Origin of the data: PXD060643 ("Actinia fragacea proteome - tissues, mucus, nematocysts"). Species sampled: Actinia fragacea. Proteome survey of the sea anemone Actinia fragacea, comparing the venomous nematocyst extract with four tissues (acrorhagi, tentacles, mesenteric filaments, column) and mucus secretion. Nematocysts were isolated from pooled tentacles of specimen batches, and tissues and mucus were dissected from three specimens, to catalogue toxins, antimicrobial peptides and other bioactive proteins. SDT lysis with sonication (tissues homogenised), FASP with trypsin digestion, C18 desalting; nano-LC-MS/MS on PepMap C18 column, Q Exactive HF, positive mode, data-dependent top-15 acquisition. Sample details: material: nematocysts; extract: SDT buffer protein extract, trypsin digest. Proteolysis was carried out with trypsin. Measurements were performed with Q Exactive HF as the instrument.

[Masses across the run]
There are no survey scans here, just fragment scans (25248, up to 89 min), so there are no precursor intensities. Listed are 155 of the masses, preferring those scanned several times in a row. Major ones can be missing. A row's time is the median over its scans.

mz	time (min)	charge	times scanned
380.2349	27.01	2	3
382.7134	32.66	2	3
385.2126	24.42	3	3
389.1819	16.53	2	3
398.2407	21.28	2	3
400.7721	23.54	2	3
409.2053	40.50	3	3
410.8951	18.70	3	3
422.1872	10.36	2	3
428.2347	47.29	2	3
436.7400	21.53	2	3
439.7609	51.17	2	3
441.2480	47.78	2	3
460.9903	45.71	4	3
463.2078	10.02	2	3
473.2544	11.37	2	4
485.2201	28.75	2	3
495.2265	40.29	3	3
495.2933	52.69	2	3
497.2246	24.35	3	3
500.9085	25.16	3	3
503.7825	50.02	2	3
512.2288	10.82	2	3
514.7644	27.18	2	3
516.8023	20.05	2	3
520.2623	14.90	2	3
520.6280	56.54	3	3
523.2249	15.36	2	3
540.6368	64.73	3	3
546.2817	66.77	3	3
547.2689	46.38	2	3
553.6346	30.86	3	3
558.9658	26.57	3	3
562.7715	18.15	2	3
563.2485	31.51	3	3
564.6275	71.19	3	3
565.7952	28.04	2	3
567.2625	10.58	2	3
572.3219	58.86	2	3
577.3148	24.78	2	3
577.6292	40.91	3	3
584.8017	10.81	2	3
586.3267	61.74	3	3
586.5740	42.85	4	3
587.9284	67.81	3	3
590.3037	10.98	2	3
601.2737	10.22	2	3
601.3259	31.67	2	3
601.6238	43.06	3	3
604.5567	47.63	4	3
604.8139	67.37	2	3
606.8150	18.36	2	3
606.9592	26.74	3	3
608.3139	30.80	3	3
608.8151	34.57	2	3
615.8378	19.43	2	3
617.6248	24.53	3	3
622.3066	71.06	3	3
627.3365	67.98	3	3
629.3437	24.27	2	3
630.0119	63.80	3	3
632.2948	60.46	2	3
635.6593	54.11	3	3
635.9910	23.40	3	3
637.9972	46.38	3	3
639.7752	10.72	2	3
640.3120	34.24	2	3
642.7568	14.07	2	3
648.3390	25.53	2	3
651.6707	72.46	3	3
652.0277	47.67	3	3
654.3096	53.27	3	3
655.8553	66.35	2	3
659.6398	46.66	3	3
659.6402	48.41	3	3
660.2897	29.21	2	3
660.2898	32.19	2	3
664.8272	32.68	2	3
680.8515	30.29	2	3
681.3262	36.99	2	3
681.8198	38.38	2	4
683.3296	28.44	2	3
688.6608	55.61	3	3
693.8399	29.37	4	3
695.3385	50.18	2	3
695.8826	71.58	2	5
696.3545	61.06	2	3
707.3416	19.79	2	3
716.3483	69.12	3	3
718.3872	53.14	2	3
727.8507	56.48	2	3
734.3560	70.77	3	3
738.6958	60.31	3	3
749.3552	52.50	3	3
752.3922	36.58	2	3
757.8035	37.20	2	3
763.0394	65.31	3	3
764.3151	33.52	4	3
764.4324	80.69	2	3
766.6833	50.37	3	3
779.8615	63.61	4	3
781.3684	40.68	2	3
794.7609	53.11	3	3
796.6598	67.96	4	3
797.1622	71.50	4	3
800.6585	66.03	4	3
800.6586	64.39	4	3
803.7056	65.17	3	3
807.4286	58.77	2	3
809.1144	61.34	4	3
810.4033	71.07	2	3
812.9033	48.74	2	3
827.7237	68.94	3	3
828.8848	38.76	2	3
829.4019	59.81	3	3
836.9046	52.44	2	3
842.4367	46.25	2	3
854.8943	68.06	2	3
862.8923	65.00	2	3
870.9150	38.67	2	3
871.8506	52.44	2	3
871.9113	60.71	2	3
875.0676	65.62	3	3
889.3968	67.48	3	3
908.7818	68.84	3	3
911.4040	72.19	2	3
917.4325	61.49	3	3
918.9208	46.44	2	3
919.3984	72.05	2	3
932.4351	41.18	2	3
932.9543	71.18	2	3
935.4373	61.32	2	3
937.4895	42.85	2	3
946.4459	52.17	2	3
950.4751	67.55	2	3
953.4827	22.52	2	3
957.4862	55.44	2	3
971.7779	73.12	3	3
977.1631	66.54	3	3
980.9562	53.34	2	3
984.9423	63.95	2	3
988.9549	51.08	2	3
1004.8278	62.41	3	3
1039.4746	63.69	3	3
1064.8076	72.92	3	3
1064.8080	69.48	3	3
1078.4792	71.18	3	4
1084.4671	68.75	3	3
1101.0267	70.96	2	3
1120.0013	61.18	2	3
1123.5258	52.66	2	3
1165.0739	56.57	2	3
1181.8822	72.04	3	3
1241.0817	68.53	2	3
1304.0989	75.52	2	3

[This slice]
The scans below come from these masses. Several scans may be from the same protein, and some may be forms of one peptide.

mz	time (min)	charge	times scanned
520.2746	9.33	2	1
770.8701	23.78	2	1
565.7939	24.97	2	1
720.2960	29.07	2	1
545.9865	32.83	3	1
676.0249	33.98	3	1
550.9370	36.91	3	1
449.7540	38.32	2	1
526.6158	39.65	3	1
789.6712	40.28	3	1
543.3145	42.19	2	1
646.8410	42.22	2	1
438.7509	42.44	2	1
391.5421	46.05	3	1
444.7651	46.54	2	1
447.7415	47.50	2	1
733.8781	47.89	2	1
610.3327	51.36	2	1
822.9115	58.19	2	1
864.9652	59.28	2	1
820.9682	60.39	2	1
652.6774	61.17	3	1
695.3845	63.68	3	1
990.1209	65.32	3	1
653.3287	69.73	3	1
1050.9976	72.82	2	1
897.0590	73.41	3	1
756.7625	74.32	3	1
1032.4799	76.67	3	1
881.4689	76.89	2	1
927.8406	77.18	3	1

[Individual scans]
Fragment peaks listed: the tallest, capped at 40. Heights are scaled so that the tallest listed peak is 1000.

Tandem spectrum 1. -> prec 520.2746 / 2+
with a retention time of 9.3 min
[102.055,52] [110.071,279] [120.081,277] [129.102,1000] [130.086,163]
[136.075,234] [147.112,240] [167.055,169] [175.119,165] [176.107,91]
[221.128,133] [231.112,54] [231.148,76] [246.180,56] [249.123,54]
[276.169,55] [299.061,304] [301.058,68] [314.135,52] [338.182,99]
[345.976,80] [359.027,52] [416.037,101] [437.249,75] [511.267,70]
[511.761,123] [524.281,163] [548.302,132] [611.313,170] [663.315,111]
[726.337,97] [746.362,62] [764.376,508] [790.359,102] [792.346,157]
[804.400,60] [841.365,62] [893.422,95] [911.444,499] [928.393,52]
Putative peptide: KFTDQSSVK (0.99)
Peak assignments:
120.081	immonium F
129.102	y1-18
130.086	y1-17
147.112	y1
246.180	y2
276.169	b2
511.267	parent-18(2+)
511.761	parent-17(2+)
548.302	y5
746.362	y7-18
764.376	y7
911.444	y8
Further peaks fit a co-eluting peptide: IGHHSTSDDSSVYR, charge 3, m/z 520.91; its peaks: y1 175.119, y2 338.182, y3 437.249, y4 524.281, y5 611.313, y6 726.337, y7 841.365, y8 928.393

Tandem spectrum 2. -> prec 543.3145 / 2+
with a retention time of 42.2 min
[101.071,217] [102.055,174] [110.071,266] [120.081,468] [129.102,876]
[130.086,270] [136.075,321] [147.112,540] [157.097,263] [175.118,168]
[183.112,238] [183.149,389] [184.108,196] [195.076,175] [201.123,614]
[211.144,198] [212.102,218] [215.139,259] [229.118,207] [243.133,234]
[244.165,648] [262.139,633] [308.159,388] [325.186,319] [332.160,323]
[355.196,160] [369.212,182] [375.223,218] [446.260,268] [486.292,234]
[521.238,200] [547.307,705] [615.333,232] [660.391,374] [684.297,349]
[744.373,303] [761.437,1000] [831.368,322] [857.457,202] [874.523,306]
Putative peptide: NPITLTAIDK (0.99)
Peak assignments:
129.102	y1-18
130.086	y1-17
147.112	y1
183.149	int(PI-28)
184.108	a2
195.076	b2-17
201.123	int(ID-28)
211.144	int(PI)
212.102	b2
215.139	int(IT)
229.118	int(ID)
262.139	y2
308.159	b3-17
325.186	b3
375.223	y3
446.260	y4
486.292	y9(2+)
547.307	y5
660.391	y6
761.437	y7
874.523	y8

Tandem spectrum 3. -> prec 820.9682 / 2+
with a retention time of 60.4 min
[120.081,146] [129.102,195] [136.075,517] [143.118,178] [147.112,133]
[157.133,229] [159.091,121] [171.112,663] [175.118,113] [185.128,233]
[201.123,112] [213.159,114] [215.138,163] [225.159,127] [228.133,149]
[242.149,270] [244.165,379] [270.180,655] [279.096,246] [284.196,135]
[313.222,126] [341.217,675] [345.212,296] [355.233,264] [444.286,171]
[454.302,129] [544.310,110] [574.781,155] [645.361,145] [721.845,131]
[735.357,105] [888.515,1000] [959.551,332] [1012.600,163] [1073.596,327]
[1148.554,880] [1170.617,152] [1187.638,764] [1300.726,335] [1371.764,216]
Putative peptide: VAVAINNAPSFIVTPK (0.99)
Peak assignments:
120.081	immonium F
129.102	y1-18
143.118	a2
147.112	y1
157.133	int(AI-28)
171.112	b2
185.128	int(AI)
201.123	int(VT)
213.159	int(IV)
228.133	int(IN)
242.149	int(AVA)
244.165	y2
270.180	b3
284.196	int(VAI)
313.222	a4
341.217	b4
345.212	y3
355.233	int(AVAI)
454.302	b5
544.310	int(PSFIV)
645.361	int(PSFIVT)
888.515	y8
959.551	y9
1073.596	y10
1170.617	y11-17
1187.638	y11
1300.726	y12
1371.764	y13

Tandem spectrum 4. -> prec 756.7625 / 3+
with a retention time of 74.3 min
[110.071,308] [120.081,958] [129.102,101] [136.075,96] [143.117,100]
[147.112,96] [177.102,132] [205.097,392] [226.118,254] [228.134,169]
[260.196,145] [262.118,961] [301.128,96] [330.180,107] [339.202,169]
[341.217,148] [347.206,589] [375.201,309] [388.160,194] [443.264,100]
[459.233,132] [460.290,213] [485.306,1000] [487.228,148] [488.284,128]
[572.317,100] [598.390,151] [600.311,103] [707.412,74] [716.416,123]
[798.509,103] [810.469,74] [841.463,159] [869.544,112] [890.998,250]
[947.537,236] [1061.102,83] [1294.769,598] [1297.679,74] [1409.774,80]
Putative peptide: FGGLLVSYHPSIQASLLPQLK (0.99)
Peak assignments:
110.071	immonium H
120.081	immonium F
129.102	y1-18
136.075	immonium Y
147.112	y1
177.102	a2
205.097	b2
226.118	int(PQ)
228.134	int(GGL)
260.196	y2
262.118	b3
301.128	int(YH)
339.202	int(LPQ)
341.217	int(GGLL)
347.206	a4
375.201	b4
388.160	int(SYH)
460.290	a5
485.306	y4
487.228	int(VSYH)
488.284	b5
598.390	y5
707.412	y13-18(2+)
716.416	y13(2+)
798.509	y7
841.463	y15(2+)
869.544	y8
890.998	y16(2+)
947.537	y17(2+)
1061.102	y20(2+)
1294.769	y12

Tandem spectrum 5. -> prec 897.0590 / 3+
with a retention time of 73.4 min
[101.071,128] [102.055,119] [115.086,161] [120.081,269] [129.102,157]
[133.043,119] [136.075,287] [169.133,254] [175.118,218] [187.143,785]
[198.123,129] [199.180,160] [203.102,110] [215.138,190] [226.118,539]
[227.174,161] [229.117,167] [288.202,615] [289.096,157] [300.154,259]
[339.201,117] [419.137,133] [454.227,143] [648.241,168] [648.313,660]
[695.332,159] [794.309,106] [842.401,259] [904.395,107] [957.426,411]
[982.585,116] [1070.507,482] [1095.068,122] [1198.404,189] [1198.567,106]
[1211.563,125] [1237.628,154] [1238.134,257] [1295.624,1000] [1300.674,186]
Putative peptide: EFC(cam)QTQC(cam)DEPVPQLDFYEDIR (0.99)
Peak assignments:
101.071	immonium Q
102.055	a1
120.081	immonium F
133.043	immonium C(cam)
136.075	immonium Y
175.118	y1
198.123	int(PQ-28)
226.118	int(PQ)
229.117	int(LD)
288.202	y2
289.096	int(C(cam)Q)
339.201	int(PQL)
419.137	b3-18
454.227	int(PQLD)
648.241	b5-18
648.313	y10(2+)
695.332	y5
794.309	b6
842.401	y6
957.426	y7
1070.507	y8
1198.404	b9
1198.567	y9
1295.624	y10

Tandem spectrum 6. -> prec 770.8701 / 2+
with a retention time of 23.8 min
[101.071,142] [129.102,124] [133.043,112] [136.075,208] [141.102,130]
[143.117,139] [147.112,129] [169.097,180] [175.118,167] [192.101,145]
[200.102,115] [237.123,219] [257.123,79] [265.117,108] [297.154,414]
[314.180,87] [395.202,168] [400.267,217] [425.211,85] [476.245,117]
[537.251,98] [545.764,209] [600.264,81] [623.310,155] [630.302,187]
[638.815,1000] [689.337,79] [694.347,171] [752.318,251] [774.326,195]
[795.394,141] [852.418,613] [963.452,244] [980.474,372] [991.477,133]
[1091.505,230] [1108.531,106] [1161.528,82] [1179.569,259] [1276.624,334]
Putative peptide: YTPAQQGTAFNSGAK (0.99)
Peak assignments:
101.071	immonium Q
129.102	y1-18
136.075	immonium Y
141.102	int(PA-28)
147.112	y1
169.097	int(PA)
200.102	int(AQ)
237.123	a2
257.123	int(QQ)
265.117	b2
297.154	int(PAQ)
425.211	int(PAQQ)
476.245	y5
545.764	y11-18(2+)
623.310	y6
630.302	y13-17(2+)
638.815	y13(2+)
694.347	y7
795.394	y8
852.418	y9
963.452	y10-17
980.474	y10
1091.505	y11-17
1108.531	y11
1161.528	b11-18
1179.569	y12
1276.624	y13

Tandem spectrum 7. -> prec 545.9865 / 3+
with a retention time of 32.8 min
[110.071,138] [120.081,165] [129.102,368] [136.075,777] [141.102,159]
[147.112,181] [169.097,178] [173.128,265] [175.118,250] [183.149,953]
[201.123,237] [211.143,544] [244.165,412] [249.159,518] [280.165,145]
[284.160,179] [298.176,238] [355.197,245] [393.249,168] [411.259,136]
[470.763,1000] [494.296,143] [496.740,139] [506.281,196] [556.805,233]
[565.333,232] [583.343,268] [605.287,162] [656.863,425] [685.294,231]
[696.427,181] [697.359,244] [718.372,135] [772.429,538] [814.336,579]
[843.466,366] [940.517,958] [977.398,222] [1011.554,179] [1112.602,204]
Putative peptide: IPISITAPAGSQQKPK (0.99)
Peak assignments:
129.102	y1-18
141.102	int(AP-28)
147.112	y1
169.097	int(AP)
173.128	int(IS-28)
183.149	a2
201.123	int(IS)
211.143	b2
244.165	y2
280.165	int(PIS-18)
298.176	int(PIS)
393.249	b4-18
411.259	b4
470.763	y9(2+)
506.281	y10(2+)
556.805	y11(2+)
583.343	int(PISITA)
656.863	y13(2+)
696.427	b7
772.429	y7
843.466	y8
940.517	y9
1011.554	y10
1112.602	y11

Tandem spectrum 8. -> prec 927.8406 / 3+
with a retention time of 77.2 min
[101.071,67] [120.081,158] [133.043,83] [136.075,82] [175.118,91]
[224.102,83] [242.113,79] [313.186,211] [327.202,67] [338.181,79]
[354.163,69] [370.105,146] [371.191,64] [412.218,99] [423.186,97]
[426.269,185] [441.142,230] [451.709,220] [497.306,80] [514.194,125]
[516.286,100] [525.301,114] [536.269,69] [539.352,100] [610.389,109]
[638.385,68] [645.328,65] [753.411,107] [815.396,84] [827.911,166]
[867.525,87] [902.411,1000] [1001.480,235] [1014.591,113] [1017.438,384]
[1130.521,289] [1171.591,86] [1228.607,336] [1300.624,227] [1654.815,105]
Putative peptide: ALQLLASGLFLPGSLGIIDPC(cam)EGGQVR (0.99)
Peak assignments:
101.071	immonium Q
120.081	immonium F
133.043	immonium C(cam)
175.118	y1
224.102	int(PGS-18)
242.113	int(PGS)
313.186	b3
412.218	int(PGSLG)
426.269	b4
451.709	y8(2+)
516.286	y5
525.301	int(PGSLGI)
539.352	b5
610.389	b6
645.328	y6
827.911	y16(2+)
867.525	b9
902.411	y8
1014.591	b10
1017.438	y9
1130.521	y10
1300.624	y12
1654.815	y16

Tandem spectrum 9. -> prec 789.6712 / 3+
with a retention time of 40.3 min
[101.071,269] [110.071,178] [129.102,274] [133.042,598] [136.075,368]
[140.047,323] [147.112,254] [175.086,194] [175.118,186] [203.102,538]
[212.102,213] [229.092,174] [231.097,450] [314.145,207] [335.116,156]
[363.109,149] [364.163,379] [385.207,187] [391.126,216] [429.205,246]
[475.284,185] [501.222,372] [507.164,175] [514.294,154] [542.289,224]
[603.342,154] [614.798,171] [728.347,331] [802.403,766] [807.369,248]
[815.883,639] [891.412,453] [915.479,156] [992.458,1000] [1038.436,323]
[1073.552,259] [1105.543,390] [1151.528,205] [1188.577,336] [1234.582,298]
Putative peptide: unknown

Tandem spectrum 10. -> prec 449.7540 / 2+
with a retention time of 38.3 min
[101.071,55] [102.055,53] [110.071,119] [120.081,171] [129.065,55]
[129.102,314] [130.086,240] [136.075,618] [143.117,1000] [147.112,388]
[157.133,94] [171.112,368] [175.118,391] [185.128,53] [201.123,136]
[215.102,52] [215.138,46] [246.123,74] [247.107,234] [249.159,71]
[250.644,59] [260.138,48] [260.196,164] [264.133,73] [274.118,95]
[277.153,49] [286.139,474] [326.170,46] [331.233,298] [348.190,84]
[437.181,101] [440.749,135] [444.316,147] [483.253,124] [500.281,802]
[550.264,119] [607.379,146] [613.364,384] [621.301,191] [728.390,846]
Putative peptide: QYYIALK (0.98)
Peak assignments:
101.071	a1
129.102	y1-18
130.086	y1-17
136.075	immonium Y
147.112	y1
260.196	y2
264.133	a2
274.118	b2-18
331.233	y3
348.190	int(YIA)
437.181	b3-18
440.749	parent-18(2+)
444.316	y4
550.264	b4-18
607.379	y5
621.301	b5-18

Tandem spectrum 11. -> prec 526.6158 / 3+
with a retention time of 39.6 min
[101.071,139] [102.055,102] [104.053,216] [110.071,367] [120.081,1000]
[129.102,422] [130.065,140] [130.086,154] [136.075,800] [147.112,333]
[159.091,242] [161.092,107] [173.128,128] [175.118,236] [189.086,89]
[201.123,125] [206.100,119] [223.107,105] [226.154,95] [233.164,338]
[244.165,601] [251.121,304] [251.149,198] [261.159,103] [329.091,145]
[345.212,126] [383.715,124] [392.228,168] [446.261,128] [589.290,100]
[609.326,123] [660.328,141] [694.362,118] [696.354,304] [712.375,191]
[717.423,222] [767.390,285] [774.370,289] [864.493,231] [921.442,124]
Putative peptide: LFLHNSVASYTTPK (0.99)
Peak assignments:
110.071	immonium H
120.081	immonium F
129.102	y1-18
130.086	y1-17
136.075	immonium Y
147.112	y1
226.154	y2-18
233.164	a2
244.165	y2
251.149	int(LH)
261.159	b2
345.212	y3
446.261	y4
609.326	y5
694.362	b6-18
696.354	y6
712.375	b6
767.390	y7

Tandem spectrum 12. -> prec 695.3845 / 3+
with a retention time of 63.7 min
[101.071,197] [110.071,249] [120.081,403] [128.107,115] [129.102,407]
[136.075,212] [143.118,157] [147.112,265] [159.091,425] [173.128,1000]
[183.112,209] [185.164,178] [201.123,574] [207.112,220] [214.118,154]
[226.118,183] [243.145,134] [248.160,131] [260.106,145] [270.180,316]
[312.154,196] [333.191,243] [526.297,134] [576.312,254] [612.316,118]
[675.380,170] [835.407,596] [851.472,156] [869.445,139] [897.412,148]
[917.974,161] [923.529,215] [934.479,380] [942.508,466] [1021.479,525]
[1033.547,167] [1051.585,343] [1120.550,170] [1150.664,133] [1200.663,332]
Putative peptide: VTEVNVNKPAFFYTIITK (0.60)
Peak assignments:
120.081	immonium F
129.102	y1-18
136.075	immonium Y
147.112	y1
173.128	a2
183.112	b2-18
201.123	b2
248.160	y2
312.154	b3-18
942.508	y16(2+)
1200.663	y10

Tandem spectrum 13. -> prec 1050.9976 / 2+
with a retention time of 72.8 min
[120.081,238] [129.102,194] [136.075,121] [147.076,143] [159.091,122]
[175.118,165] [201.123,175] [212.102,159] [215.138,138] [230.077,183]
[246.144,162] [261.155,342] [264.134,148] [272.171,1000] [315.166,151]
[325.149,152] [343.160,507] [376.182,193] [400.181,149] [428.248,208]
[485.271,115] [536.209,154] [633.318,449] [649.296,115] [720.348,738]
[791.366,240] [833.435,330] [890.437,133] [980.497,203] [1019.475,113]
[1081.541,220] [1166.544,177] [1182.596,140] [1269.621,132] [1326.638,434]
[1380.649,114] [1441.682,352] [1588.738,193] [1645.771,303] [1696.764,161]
Putative peptide: IDGGLGFDGSTTFLSGSLDNK (0.90)
Peak assignments:
120.081	immonium F
129.102	y1-18
201.123	a2
230.077	int(DN)
261.155	y2
315.166	a4
325.149	b4-18
343.160	b4
376.182	y3
633.318	y6
720.348	y7
833.435	y8
980.497	y9
1081.541	y10
1182.596	y11
1269.621	y12
1326.638	y13
1441.682	y14
1588.738	y15
1645.771	y16

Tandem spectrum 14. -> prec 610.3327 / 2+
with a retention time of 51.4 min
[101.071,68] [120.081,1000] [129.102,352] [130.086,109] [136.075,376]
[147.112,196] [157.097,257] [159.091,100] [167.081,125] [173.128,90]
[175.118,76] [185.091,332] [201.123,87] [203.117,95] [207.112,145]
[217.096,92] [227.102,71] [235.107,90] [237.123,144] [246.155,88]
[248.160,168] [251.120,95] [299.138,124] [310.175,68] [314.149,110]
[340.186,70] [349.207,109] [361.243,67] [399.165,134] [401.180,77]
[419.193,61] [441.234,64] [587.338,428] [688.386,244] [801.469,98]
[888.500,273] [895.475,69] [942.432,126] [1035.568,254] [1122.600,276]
Putative peptide: PSFSITPELTK (0.99)
Peak assignments:
120.081	immonium F
129.102	y1-18
130.086	y1-17
147.112	y1
157.097	a2
167.081	b2-18
173.128	int(SI-28)
185.091	b2
201.123	int(SI)
207.112	int(SF-28)
217.096	int(SF-18)
227.102	int(PE)
235.107	int(SF)
248.160	y2
314.149	b3-18
340.186	int(PEL)
361.243	y3
401.180	b4-18
419.193	b4
441.234	int(ITPE)
587.338	y5
688.386	y6
801.469	y7
888.500	y8
1035.568	y9
1122.600	y10

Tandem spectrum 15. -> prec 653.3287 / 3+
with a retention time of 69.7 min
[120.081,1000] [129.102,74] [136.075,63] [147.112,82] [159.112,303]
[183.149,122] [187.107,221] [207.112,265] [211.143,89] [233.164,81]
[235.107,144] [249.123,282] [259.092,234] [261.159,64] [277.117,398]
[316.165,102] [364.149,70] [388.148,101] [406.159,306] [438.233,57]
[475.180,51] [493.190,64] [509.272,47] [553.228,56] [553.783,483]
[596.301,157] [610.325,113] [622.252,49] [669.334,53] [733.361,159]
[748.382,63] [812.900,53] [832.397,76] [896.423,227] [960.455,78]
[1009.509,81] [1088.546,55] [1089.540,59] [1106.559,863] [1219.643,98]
Putative peptide: VSFEEFLPIYHSAYQK (0.99)
Peak assignments:
120.081	immonium F
129.102	y1-18
136.075	immonium Y
147.112	y1
159.112	a2
183.149	int(LP-28)
187.107	b2
207.112	int(SF-28)
211.143	int(LP)
233.164	int(FL-28)
235.107	int(SF)
249.123	int(FE-28)
259.092	int(EE)
261.159	int(FL)
277.117	int(FE)
316.165	b3-18
364.149	int(SFE)
388.148	int(FEE-18)
406.159	int(FEE)
438.233	y3
493.190	int(SFEE)
509.272	y4
553.228	int(FEEF)
553.783	y9(2+)
596.301	y5
610.325	y10(2+)
669.334	int(PIYHSA)
733.361	y6
748.382	y12(2+)
812.900	y13(2+)
896.423	y7
1009.509	y8
1088.546	y9-18
1089.540	y9-17
1106.559	y9
1219.643	y10

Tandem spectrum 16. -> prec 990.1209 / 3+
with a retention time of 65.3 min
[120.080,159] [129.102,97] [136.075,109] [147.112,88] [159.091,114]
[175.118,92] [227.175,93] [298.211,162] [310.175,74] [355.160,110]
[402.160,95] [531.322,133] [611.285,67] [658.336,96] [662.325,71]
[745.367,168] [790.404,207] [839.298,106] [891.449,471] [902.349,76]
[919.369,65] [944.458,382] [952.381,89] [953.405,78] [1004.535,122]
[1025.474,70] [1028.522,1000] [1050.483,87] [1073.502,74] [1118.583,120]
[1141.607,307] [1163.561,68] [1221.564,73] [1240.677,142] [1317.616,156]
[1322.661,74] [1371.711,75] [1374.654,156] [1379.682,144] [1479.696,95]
Putative peptide: ADNTPAADYPMQANEGGFNITGSDGSLVR (0.90)
Peak assignments:
120.080	immonium F
136.075	immonium Y
175.118	y1
355.160	int(PAAD)
402.160	b4
531.322	y5
790.404	y8
891.449	y9
902.349	b9-17
919.369	b9
1004.535	y10
1025.474	y20(2+)
1118.583	y11
1322.661	y13
1379.682	y14

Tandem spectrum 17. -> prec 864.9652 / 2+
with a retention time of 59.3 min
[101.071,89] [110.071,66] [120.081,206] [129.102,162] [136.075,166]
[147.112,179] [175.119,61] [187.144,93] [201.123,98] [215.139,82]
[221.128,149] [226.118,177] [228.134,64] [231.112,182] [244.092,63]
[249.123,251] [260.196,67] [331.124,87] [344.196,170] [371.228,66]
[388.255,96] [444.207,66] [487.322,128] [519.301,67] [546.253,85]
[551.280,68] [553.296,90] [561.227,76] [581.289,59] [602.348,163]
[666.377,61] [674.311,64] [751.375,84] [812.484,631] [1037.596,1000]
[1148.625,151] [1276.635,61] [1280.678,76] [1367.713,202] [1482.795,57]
Putative peptide: FTISDQPQPIDVQLK (0.99)
Peak assignments:
101.071	immonium Q
120.081	immonium F
129.102	y1-18
147.112	y1
187.144	int(TI-28)
201.123	int(IS)
215.139	int(TI)
221.128	a2
226.118	int(QP)
228.134	int(VQ)
231.112	b2-18
244.092	int(DQ)
249.123	b2
260.196	y2
331.124	int(SDQ)
344.196	b3-18
371.228	y3-17
388.255	y3
444.207	int(ISDQ)
487.322	y4
519.301	y9(2+)
546.253	b5-18
551.280	int(PQPID)
553.296	int(PIDVQ)
602.348	y5
666.377	int(PIDVQL)
674.311	b6-18
812.484	y7
1037.596	y9
1148.625	y10-17
1280.678	y11
1367.713	y12

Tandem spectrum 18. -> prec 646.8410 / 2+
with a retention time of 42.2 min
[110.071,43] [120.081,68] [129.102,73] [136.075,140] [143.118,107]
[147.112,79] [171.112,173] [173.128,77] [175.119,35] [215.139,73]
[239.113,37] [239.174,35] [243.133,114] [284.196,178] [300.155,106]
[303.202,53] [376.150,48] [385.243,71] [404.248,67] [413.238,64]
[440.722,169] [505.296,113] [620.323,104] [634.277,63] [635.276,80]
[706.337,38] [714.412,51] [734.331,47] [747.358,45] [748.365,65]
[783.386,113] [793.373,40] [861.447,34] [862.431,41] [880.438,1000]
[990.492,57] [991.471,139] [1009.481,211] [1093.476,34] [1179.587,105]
Putative peptide: unidentified

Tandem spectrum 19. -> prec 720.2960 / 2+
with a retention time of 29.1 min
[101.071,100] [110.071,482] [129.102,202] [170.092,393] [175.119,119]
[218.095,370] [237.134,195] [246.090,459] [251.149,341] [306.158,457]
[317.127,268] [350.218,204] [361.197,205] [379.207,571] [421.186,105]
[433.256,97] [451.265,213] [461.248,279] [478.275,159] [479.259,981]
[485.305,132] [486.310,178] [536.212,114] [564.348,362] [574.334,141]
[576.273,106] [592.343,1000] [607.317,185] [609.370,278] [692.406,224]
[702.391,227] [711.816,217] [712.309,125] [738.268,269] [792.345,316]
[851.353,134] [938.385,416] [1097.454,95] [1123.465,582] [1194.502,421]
Putative peptide: NMAGQSLSDDDMR (0.99)
Peak assignments:
101.071	immonium Q
175.119	y1
218.095	a2
246.090	b2
306.158	y2
317.127	b3
421.186	y3
536.212	y4
738.268	y6
851.353	y7
938.385	y8
1123.465	y10
1194.502	y11

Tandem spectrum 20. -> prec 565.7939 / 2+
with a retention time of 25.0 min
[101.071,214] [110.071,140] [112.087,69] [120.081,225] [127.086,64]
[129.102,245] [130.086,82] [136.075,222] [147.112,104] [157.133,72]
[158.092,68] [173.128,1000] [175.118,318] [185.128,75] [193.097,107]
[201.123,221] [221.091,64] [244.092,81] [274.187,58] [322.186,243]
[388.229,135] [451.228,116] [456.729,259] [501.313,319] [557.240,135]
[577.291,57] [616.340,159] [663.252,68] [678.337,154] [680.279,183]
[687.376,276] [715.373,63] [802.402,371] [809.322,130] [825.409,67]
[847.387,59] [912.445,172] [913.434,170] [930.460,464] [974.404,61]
Putative peptide: TVQDADLNVR (0.99)
Peak assignments:
101.071	immonium Q
112.087	immonium R-17
158.092	y1-17
173.128	a2
175.118	y1
201.123	b2
244.092	int(QD)
274.187	y2
388.229	y3
456.729	y8-18(2+)
501.313	y4
616.340	y5
687.376	y6
802.402	y7
912.445	y8-18
913.434	y8-17
930.460	y8

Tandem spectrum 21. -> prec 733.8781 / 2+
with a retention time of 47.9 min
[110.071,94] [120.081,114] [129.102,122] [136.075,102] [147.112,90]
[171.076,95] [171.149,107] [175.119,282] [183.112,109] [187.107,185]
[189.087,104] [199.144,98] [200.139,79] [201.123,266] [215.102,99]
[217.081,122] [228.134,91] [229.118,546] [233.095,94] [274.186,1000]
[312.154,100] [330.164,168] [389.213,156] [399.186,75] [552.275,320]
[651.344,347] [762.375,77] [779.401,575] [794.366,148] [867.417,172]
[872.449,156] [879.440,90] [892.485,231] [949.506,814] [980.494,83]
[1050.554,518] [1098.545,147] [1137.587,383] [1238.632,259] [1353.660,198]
Putative peptide: unidentified

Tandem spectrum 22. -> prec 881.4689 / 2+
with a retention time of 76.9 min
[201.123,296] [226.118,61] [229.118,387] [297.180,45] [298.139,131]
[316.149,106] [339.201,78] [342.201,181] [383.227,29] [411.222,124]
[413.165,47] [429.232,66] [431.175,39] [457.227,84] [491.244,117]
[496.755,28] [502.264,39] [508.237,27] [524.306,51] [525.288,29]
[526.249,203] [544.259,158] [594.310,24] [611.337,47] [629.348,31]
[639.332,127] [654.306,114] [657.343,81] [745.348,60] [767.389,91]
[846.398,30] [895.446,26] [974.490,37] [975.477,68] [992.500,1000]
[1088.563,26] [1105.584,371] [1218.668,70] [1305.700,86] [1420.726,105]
Putative peptide: DLLDSILPQLYNETK (0.99)
Peak assignments:
201.123	a2
226.118	int(PQ)
229.118	b2
298.139	int(LDS-18)
316.149	int(LDS)
339.201	int(LPQ)
342.201	b3
429.232	a4
457.227	b4
491.244	y4
496.755	y8(2+)
502.264	int(PQLY)
526.249	b5-18
544.259	b5
629.348	a6
639.332	b6-18
654.306	y5
657.343	b6
745.348	int(PQLYNE)
767.389	y6
895.446	y7
974.490	y8-18
975.477	y8-17
992.500	y8
1088.563	y9-17
1105.584	y9
1218.668	y10
1305.700	y11
1420.726	y12

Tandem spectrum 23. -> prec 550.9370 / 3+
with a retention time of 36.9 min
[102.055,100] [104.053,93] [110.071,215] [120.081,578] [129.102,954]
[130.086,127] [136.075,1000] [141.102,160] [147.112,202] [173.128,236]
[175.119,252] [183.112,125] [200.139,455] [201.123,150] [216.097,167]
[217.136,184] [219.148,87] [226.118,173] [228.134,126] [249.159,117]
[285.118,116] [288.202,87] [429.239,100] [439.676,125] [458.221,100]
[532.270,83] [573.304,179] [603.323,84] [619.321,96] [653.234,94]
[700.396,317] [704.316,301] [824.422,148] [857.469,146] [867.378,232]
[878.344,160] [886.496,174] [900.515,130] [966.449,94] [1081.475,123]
Putative peptide: NIVDKDVYGDDLER (0.99)
Peak assignments:
102.055	immonium E
136.075	immonium Y
175.119	y1
200.139	a2
228.134	b2
458.221	int(VDKD)
532.270	y4
704.316	y6
867.378	y7
966.449	y8
1081.475	y9

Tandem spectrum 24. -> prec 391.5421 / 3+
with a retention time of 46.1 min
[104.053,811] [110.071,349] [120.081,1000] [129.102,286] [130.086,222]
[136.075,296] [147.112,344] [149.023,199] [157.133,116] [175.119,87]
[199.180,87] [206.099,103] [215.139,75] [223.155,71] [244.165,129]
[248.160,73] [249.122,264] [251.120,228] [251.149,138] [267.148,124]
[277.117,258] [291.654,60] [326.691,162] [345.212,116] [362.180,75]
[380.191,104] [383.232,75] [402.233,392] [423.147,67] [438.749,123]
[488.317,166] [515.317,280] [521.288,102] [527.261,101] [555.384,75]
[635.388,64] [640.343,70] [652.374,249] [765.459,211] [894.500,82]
Putative peptide: MFELHLGPTK (0.99)
Peak assignments:
104.053	immonium M
110.071	immonium H
120.081	immonium F
129.102	y1-18
130.086	y1-17
147.112	y1
223.155	int(LH-28)
248.160	y2
249.122	int(FE-28)
251.120	a2
251.149	int(LH)
277.117	int(FE)
326.691	y6(2+)
345.212	y3
362.180	int(ELH-18)
380.191	int(ELH)
383.232	y7(2+)
402.233	y4
438.749	y8-18(2+)
515.317	y5
521.288	y9(2+)
527.261	int(FELH)
652.374	y6
765.459	y7
894.500	y8

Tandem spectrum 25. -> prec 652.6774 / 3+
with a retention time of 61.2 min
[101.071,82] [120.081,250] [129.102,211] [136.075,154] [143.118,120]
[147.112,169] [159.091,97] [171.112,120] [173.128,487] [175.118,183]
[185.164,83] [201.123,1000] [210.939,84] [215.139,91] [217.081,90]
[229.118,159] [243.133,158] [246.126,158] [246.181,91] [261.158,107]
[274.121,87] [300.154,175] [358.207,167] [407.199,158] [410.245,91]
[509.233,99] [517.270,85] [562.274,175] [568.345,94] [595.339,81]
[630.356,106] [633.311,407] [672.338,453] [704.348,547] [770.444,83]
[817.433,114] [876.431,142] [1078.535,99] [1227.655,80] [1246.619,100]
Putative peptide: TVIGELPPASSSLAANIC(cam)R (0.99)
Peak assignments:
143.118	int(IG-28)
171.112	int(IG)
173.128	a2
175.118	y1
201.123	b2
215.139	int(EL-28)
243.133	int(EL)
246.126	int(IC(cam)-28)
274.121	int(IC(cam))
300.154	int(IGE)
562.274	y4
595.339	b6-18
633.311	y5
672.338	y13(2+)
704.348	y6
817.433	y7
1078.535	y10
1246.619	y12

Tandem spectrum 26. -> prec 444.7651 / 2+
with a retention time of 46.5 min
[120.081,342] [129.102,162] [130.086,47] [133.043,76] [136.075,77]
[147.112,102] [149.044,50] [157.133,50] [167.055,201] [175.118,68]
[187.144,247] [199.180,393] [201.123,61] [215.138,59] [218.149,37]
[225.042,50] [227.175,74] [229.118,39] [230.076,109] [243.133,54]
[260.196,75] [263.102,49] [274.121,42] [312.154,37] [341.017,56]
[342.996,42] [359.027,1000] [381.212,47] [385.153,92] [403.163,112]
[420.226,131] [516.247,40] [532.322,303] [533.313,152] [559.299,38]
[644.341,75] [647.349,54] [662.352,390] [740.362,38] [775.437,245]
Putative peptide: IIELC(cam)LK (0.98)
Peak assignments:
129.102	y1-18
130.086	y1-17
133.043	immonium C(cam)
147.112	y1
199.180	a2
227.175	b2
260.196	y2
385.153	int(ELC(cam)-18)
403.163	int(ELC(cam))
420.226	y3
516.247	int(IELC(cam))
533.313	y4
644.341	y5-18
662.352	y5
775.437	y6

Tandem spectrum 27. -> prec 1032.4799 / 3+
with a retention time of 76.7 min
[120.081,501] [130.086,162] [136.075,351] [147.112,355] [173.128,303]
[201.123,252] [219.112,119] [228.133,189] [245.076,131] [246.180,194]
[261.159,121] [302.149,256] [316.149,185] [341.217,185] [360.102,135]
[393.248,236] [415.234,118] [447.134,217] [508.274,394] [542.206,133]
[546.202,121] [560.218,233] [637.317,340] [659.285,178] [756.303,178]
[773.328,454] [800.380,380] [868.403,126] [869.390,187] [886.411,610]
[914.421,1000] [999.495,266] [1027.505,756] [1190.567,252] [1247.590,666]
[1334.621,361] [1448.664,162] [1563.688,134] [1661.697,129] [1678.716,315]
Putative peptide: no reliable match

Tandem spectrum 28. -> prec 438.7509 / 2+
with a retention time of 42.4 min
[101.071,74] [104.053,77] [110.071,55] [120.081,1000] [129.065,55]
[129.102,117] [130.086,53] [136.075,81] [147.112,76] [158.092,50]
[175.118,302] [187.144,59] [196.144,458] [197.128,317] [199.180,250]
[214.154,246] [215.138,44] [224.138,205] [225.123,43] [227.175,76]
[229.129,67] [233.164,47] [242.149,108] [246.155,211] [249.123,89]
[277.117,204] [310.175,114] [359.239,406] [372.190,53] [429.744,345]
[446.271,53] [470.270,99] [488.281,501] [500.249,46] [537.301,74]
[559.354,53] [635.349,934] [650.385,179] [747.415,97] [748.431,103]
Putative peptide: QLFEIAR (0.99)
Peak assignments:
101.071	a1
120.081	immonium F
158.092	y1-17
175.118	y1
214.154	a2
224.138	b2-18
225.123	b2-17
229.129	y2-17
242.149	b2
246.155	y2
249.123	int(FE-28)
277.117	int(FE)
359.239	y3
372.190	b3-17
429.744	parent-18(2+)
470.270	y4-18
488.281	y4
500.249	b4-18
635.349	y5
748.431	y6

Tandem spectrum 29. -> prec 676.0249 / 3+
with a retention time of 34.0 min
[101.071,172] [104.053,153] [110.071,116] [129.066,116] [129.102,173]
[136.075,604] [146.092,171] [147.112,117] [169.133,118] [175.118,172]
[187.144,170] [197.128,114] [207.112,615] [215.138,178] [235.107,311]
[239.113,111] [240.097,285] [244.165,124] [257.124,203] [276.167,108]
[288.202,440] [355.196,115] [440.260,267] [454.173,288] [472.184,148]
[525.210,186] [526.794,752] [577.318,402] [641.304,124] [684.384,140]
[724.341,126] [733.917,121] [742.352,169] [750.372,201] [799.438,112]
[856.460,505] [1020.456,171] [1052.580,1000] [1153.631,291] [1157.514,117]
Putative peptide: QQMTAVTITPVGSSGKPAPR (0.90)
Peak assignments:
101.071	a1
104.053	immonium M
169.133	int(PV-28)
175.118	y1
187.144	int(TI-28)
197.128	int(PV)
215.138	int(TI)
239.113	b2-18
240.097	b2-17
257.124	b2
276.167	y5-17(2+)
355.196	int(TPVG)
440.260	y4
472.184	b4-17
526.794	y11(2+)
577.318	y12(2+)
641.304	b6-18
684.384	y14(2+)
733.917	y15(2+)
742.352	b7-18
799.438	y8
856.460	y9
1052.580	y11
1153.631	y12

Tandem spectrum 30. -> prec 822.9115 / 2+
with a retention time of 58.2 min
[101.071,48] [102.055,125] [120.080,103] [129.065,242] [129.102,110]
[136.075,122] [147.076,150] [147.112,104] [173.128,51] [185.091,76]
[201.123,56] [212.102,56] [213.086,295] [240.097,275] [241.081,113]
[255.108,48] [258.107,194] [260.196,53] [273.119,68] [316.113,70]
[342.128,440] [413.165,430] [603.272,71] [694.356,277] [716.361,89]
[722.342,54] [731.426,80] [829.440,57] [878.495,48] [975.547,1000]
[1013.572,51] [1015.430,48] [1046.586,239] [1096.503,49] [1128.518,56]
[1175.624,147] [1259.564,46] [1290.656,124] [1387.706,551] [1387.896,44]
Putative peptide: EQPDEAPFTQELLK (0.99)
Peak assignments:
101.071	immonium Q
102.055	a1
120.080	immonium F
129.102	y1-18
147.112	y1
185.091	int(PD-28)
213.086	int(PD)
240.097	b2-18
241.081	b2-17
258.107	b2
260.196	y2
316.113	int(DEA)
342.128	int(PDE)
413.165	int(PDEA)
603.272	int(PFTQE)
694.356	y12(2+)
716.361	int(PFTQEL)
731.426	y6
878.495	y7
975.547	y8
1015.430	b9
1046.586	y9
1175.624	y10
1290.656	y11
1387.706	y12

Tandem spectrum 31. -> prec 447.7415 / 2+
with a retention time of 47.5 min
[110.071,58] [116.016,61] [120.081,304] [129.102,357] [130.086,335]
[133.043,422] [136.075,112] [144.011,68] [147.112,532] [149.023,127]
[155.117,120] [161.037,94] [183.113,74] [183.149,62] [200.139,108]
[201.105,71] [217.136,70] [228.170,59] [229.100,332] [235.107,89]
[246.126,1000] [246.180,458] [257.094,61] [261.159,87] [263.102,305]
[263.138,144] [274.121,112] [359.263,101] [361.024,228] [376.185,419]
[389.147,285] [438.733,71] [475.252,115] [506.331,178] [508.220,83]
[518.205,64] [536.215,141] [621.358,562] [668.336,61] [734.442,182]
Putative peptide: C(cam)LDFIVK (0.99)
Peak assignments:
120.081	immonium F
129.102	y1-18
130.086	y1-17
133.043	a1
147.112	y1
228.170	y2-18
235.107	int(DF-28)
246.126	a2
246.180	y2
261.159	int(FI)
263.102	int(DF)
274.121	b2
359.263	y3
376.185	int(LDF)
389.147	b3
438.733	parent-18(2+)
475.252	int(DFIV)
506.331	y4
508.220	a4
518.205	b4-18
536.215	b4
621.358	y5
734.442	y6

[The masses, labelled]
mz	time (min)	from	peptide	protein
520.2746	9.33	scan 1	KFTDQSSVK	Collagen alpha-1(XII) chain-like isoform X3 (A0A6P8HP21)
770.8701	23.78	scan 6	YTPAQQGTAFNSGAK	SNW domain-containing protein 1-like (A0A6P8J5W5)
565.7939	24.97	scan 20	TVQDADLNVR	Cullin-associated NEDD8-dissociated protein 1-like isoform X1 (A0A6P8I7D8)
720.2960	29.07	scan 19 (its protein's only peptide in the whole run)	NMAGQSLSDDDMR	Uncharacterized protein LOC116295428 (A0A6P8HUV9) (rests on one peptide)
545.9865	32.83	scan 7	IPISITAPAGSQQKPK	Uncharacterized protein LOC116292758 (A0A6P8HTF7)
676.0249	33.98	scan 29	QQMTAVTITPVGSSGKPAPR	Uncharacterized protein LOC116292758 (A0A6P8HTF7)
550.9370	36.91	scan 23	NIVDKDVYGDDLER	SNW domain-containing protein 1-like (A0A6P8J5W5)
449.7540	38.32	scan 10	QYYIALK	Uncharacterized protein LOC116292758 (A0A6P8HTF7)
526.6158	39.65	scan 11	LFLHNSVASYTTPK	Uncharacterized protein LOC116292758 (A0A6P8HTF7)
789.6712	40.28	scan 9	no label	-
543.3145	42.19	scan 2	NPITLTAIDK	Uncharacterized protein LOC116292758 (A0A6P8HTF7)
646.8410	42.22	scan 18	no label	-
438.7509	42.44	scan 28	QLFEIAR	vesicle-fusing ATPase (A0A6P8I6G7)
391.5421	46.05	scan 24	MFELHLGPTK	vesicle-fusing ATPase (A0A6P8I6G7)
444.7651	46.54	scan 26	IIELC(cam)LK	Cullin-associated NEDD8-dissociated protein 1-like isoform X1 (A0A6P8I7D8)
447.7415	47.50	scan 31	C(cam)LDFIVK	Collagen alpha-1(XII) chain-like isoform X3 (A0A6P8HP21)
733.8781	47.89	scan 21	no label	-
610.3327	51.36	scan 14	PSFSITPELTK	Uncharacterized protein LOC116292758 (A0A6P8HTF7)
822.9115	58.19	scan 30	EQPDEAPFTQELLK	Interleukin enhancer-binding factor 2 homolog (A0A6P8J4K0)
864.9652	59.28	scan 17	FTISDQPQPIDVQLK	Cullin-associated NEDD8-dissociated protein 1-like isoform X1 (A0A6P8I7D8)
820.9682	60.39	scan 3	VAVAINNAPSFIVTPK	Uncharacterized protein LOC116292758 (A0A6P8HTF7)
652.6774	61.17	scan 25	TVIGELPPASSSLAANIC(cam)R	Cullin-associated NEDD8-dissociated protein 1-like isoform X1 (A0A6P8I7D8)
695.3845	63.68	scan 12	VTEVNVNKPAFFYTIITK (uncertain)	Uncharacterized protein LOC116292758 (A0A6P8HTF7), if the peptide is right
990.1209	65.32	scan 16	ADNTPAADYPMQANEGGFNITGSDGSLVR	Interleukin enhancer-binding factor 2 homolog (A0A6P8J4K0)
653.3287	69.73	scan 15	VSFEEFLPIYHSAYQK	Myosin-2 essential light chain-like (A0A6P8I212)
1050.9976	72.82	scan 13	IDGGLGFDGSTTFLSGSLDNK	Uncharacterized protein LOC116292758 (A0A6P8HTF7)
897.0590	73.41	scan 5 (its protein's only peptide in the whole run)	EFC(cam)QTQC(cam)DEPVPQLDFYEDIR	G protein-coupled receptor kinase (A0A6P8IP99) (rests on one peptide)
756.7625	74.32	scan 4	FGGLLVSYHPSIQASLLPQLK	Cullin-associated NEDD8-dissociated protein 1-like isoform X1 (A0A6P8I7D8)
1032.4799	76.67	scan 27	no label	-
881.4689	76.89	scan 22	DLLDSILPQLYNETK	Cullin-associated NEDD8-dissociated protein 1-like isoform X1 (A0A6P8I7D8)
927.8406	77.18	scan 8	ALQLLASGLFLPGSLGIIDPC(cam)EGGQVR	Interleukin enhancer-binding factor 2 homolog (A0A6P8J4K0)

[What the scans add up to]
- Scans 1 and 31: 2 peptides of Collagen alpha-1(XII) chain-like isoform X3 (LOC116294037, A0A6P8HP21, Actinia tenebrosa). These scans cover residues 711-717 and 748-756 of its 1310 residues.
- Scans 2, 3, 7, 10, 11, 13, 14 and 29: 8 peptides of Uncharacterized protein LOC116292758 (LOC116292758, A0A6P8HTF7, Actinia tenebrosa). These scans cover residues 590-599, 603-618, 744-759, 1064-1083, 1550-1570, 1921-1934, 2270-2276 and 2333-2343 of its 3754 residues. Scan 12 may belong here too.
- Scans 4, 17, 20, 22, 25 and 26: 6 peptides of Cullin-associated NEDD8-dissociated protein 1-like isoform X1 (LOC116298808, A0A6P8I7D8, Actinia tenebrosa). These scans cover residues 112-130, 163-183, 296-302, 994-1008, 1017-1026 and 1046-1060 of its 1231 residues.
- Scans 6 and 23: 2 peptides of SNW domain-containing protein 1-like (LOC116308770, A0A6P8J5W5, Actinia tenebrosa). These scans cover residues 179-193 and 450-463 of its 531 residues.
- Scans 8, 16 and 30: 3 peptides of Interleukin enhancer-binding factor 2 homolog (LOC116308318, A0A6P8J4K0, Actinia tenebrosa). These scans cover residues 48-61, 154-182 and 279-305 of its 406 residues.
- Scans 24 and 28: 2 peptides of vesicle-fusing ATPase (LOC116298552, A0A6P8I6G7, Actinia tenebrosa). These scans cover residues 215-221 and 306-315 of its 441 residues.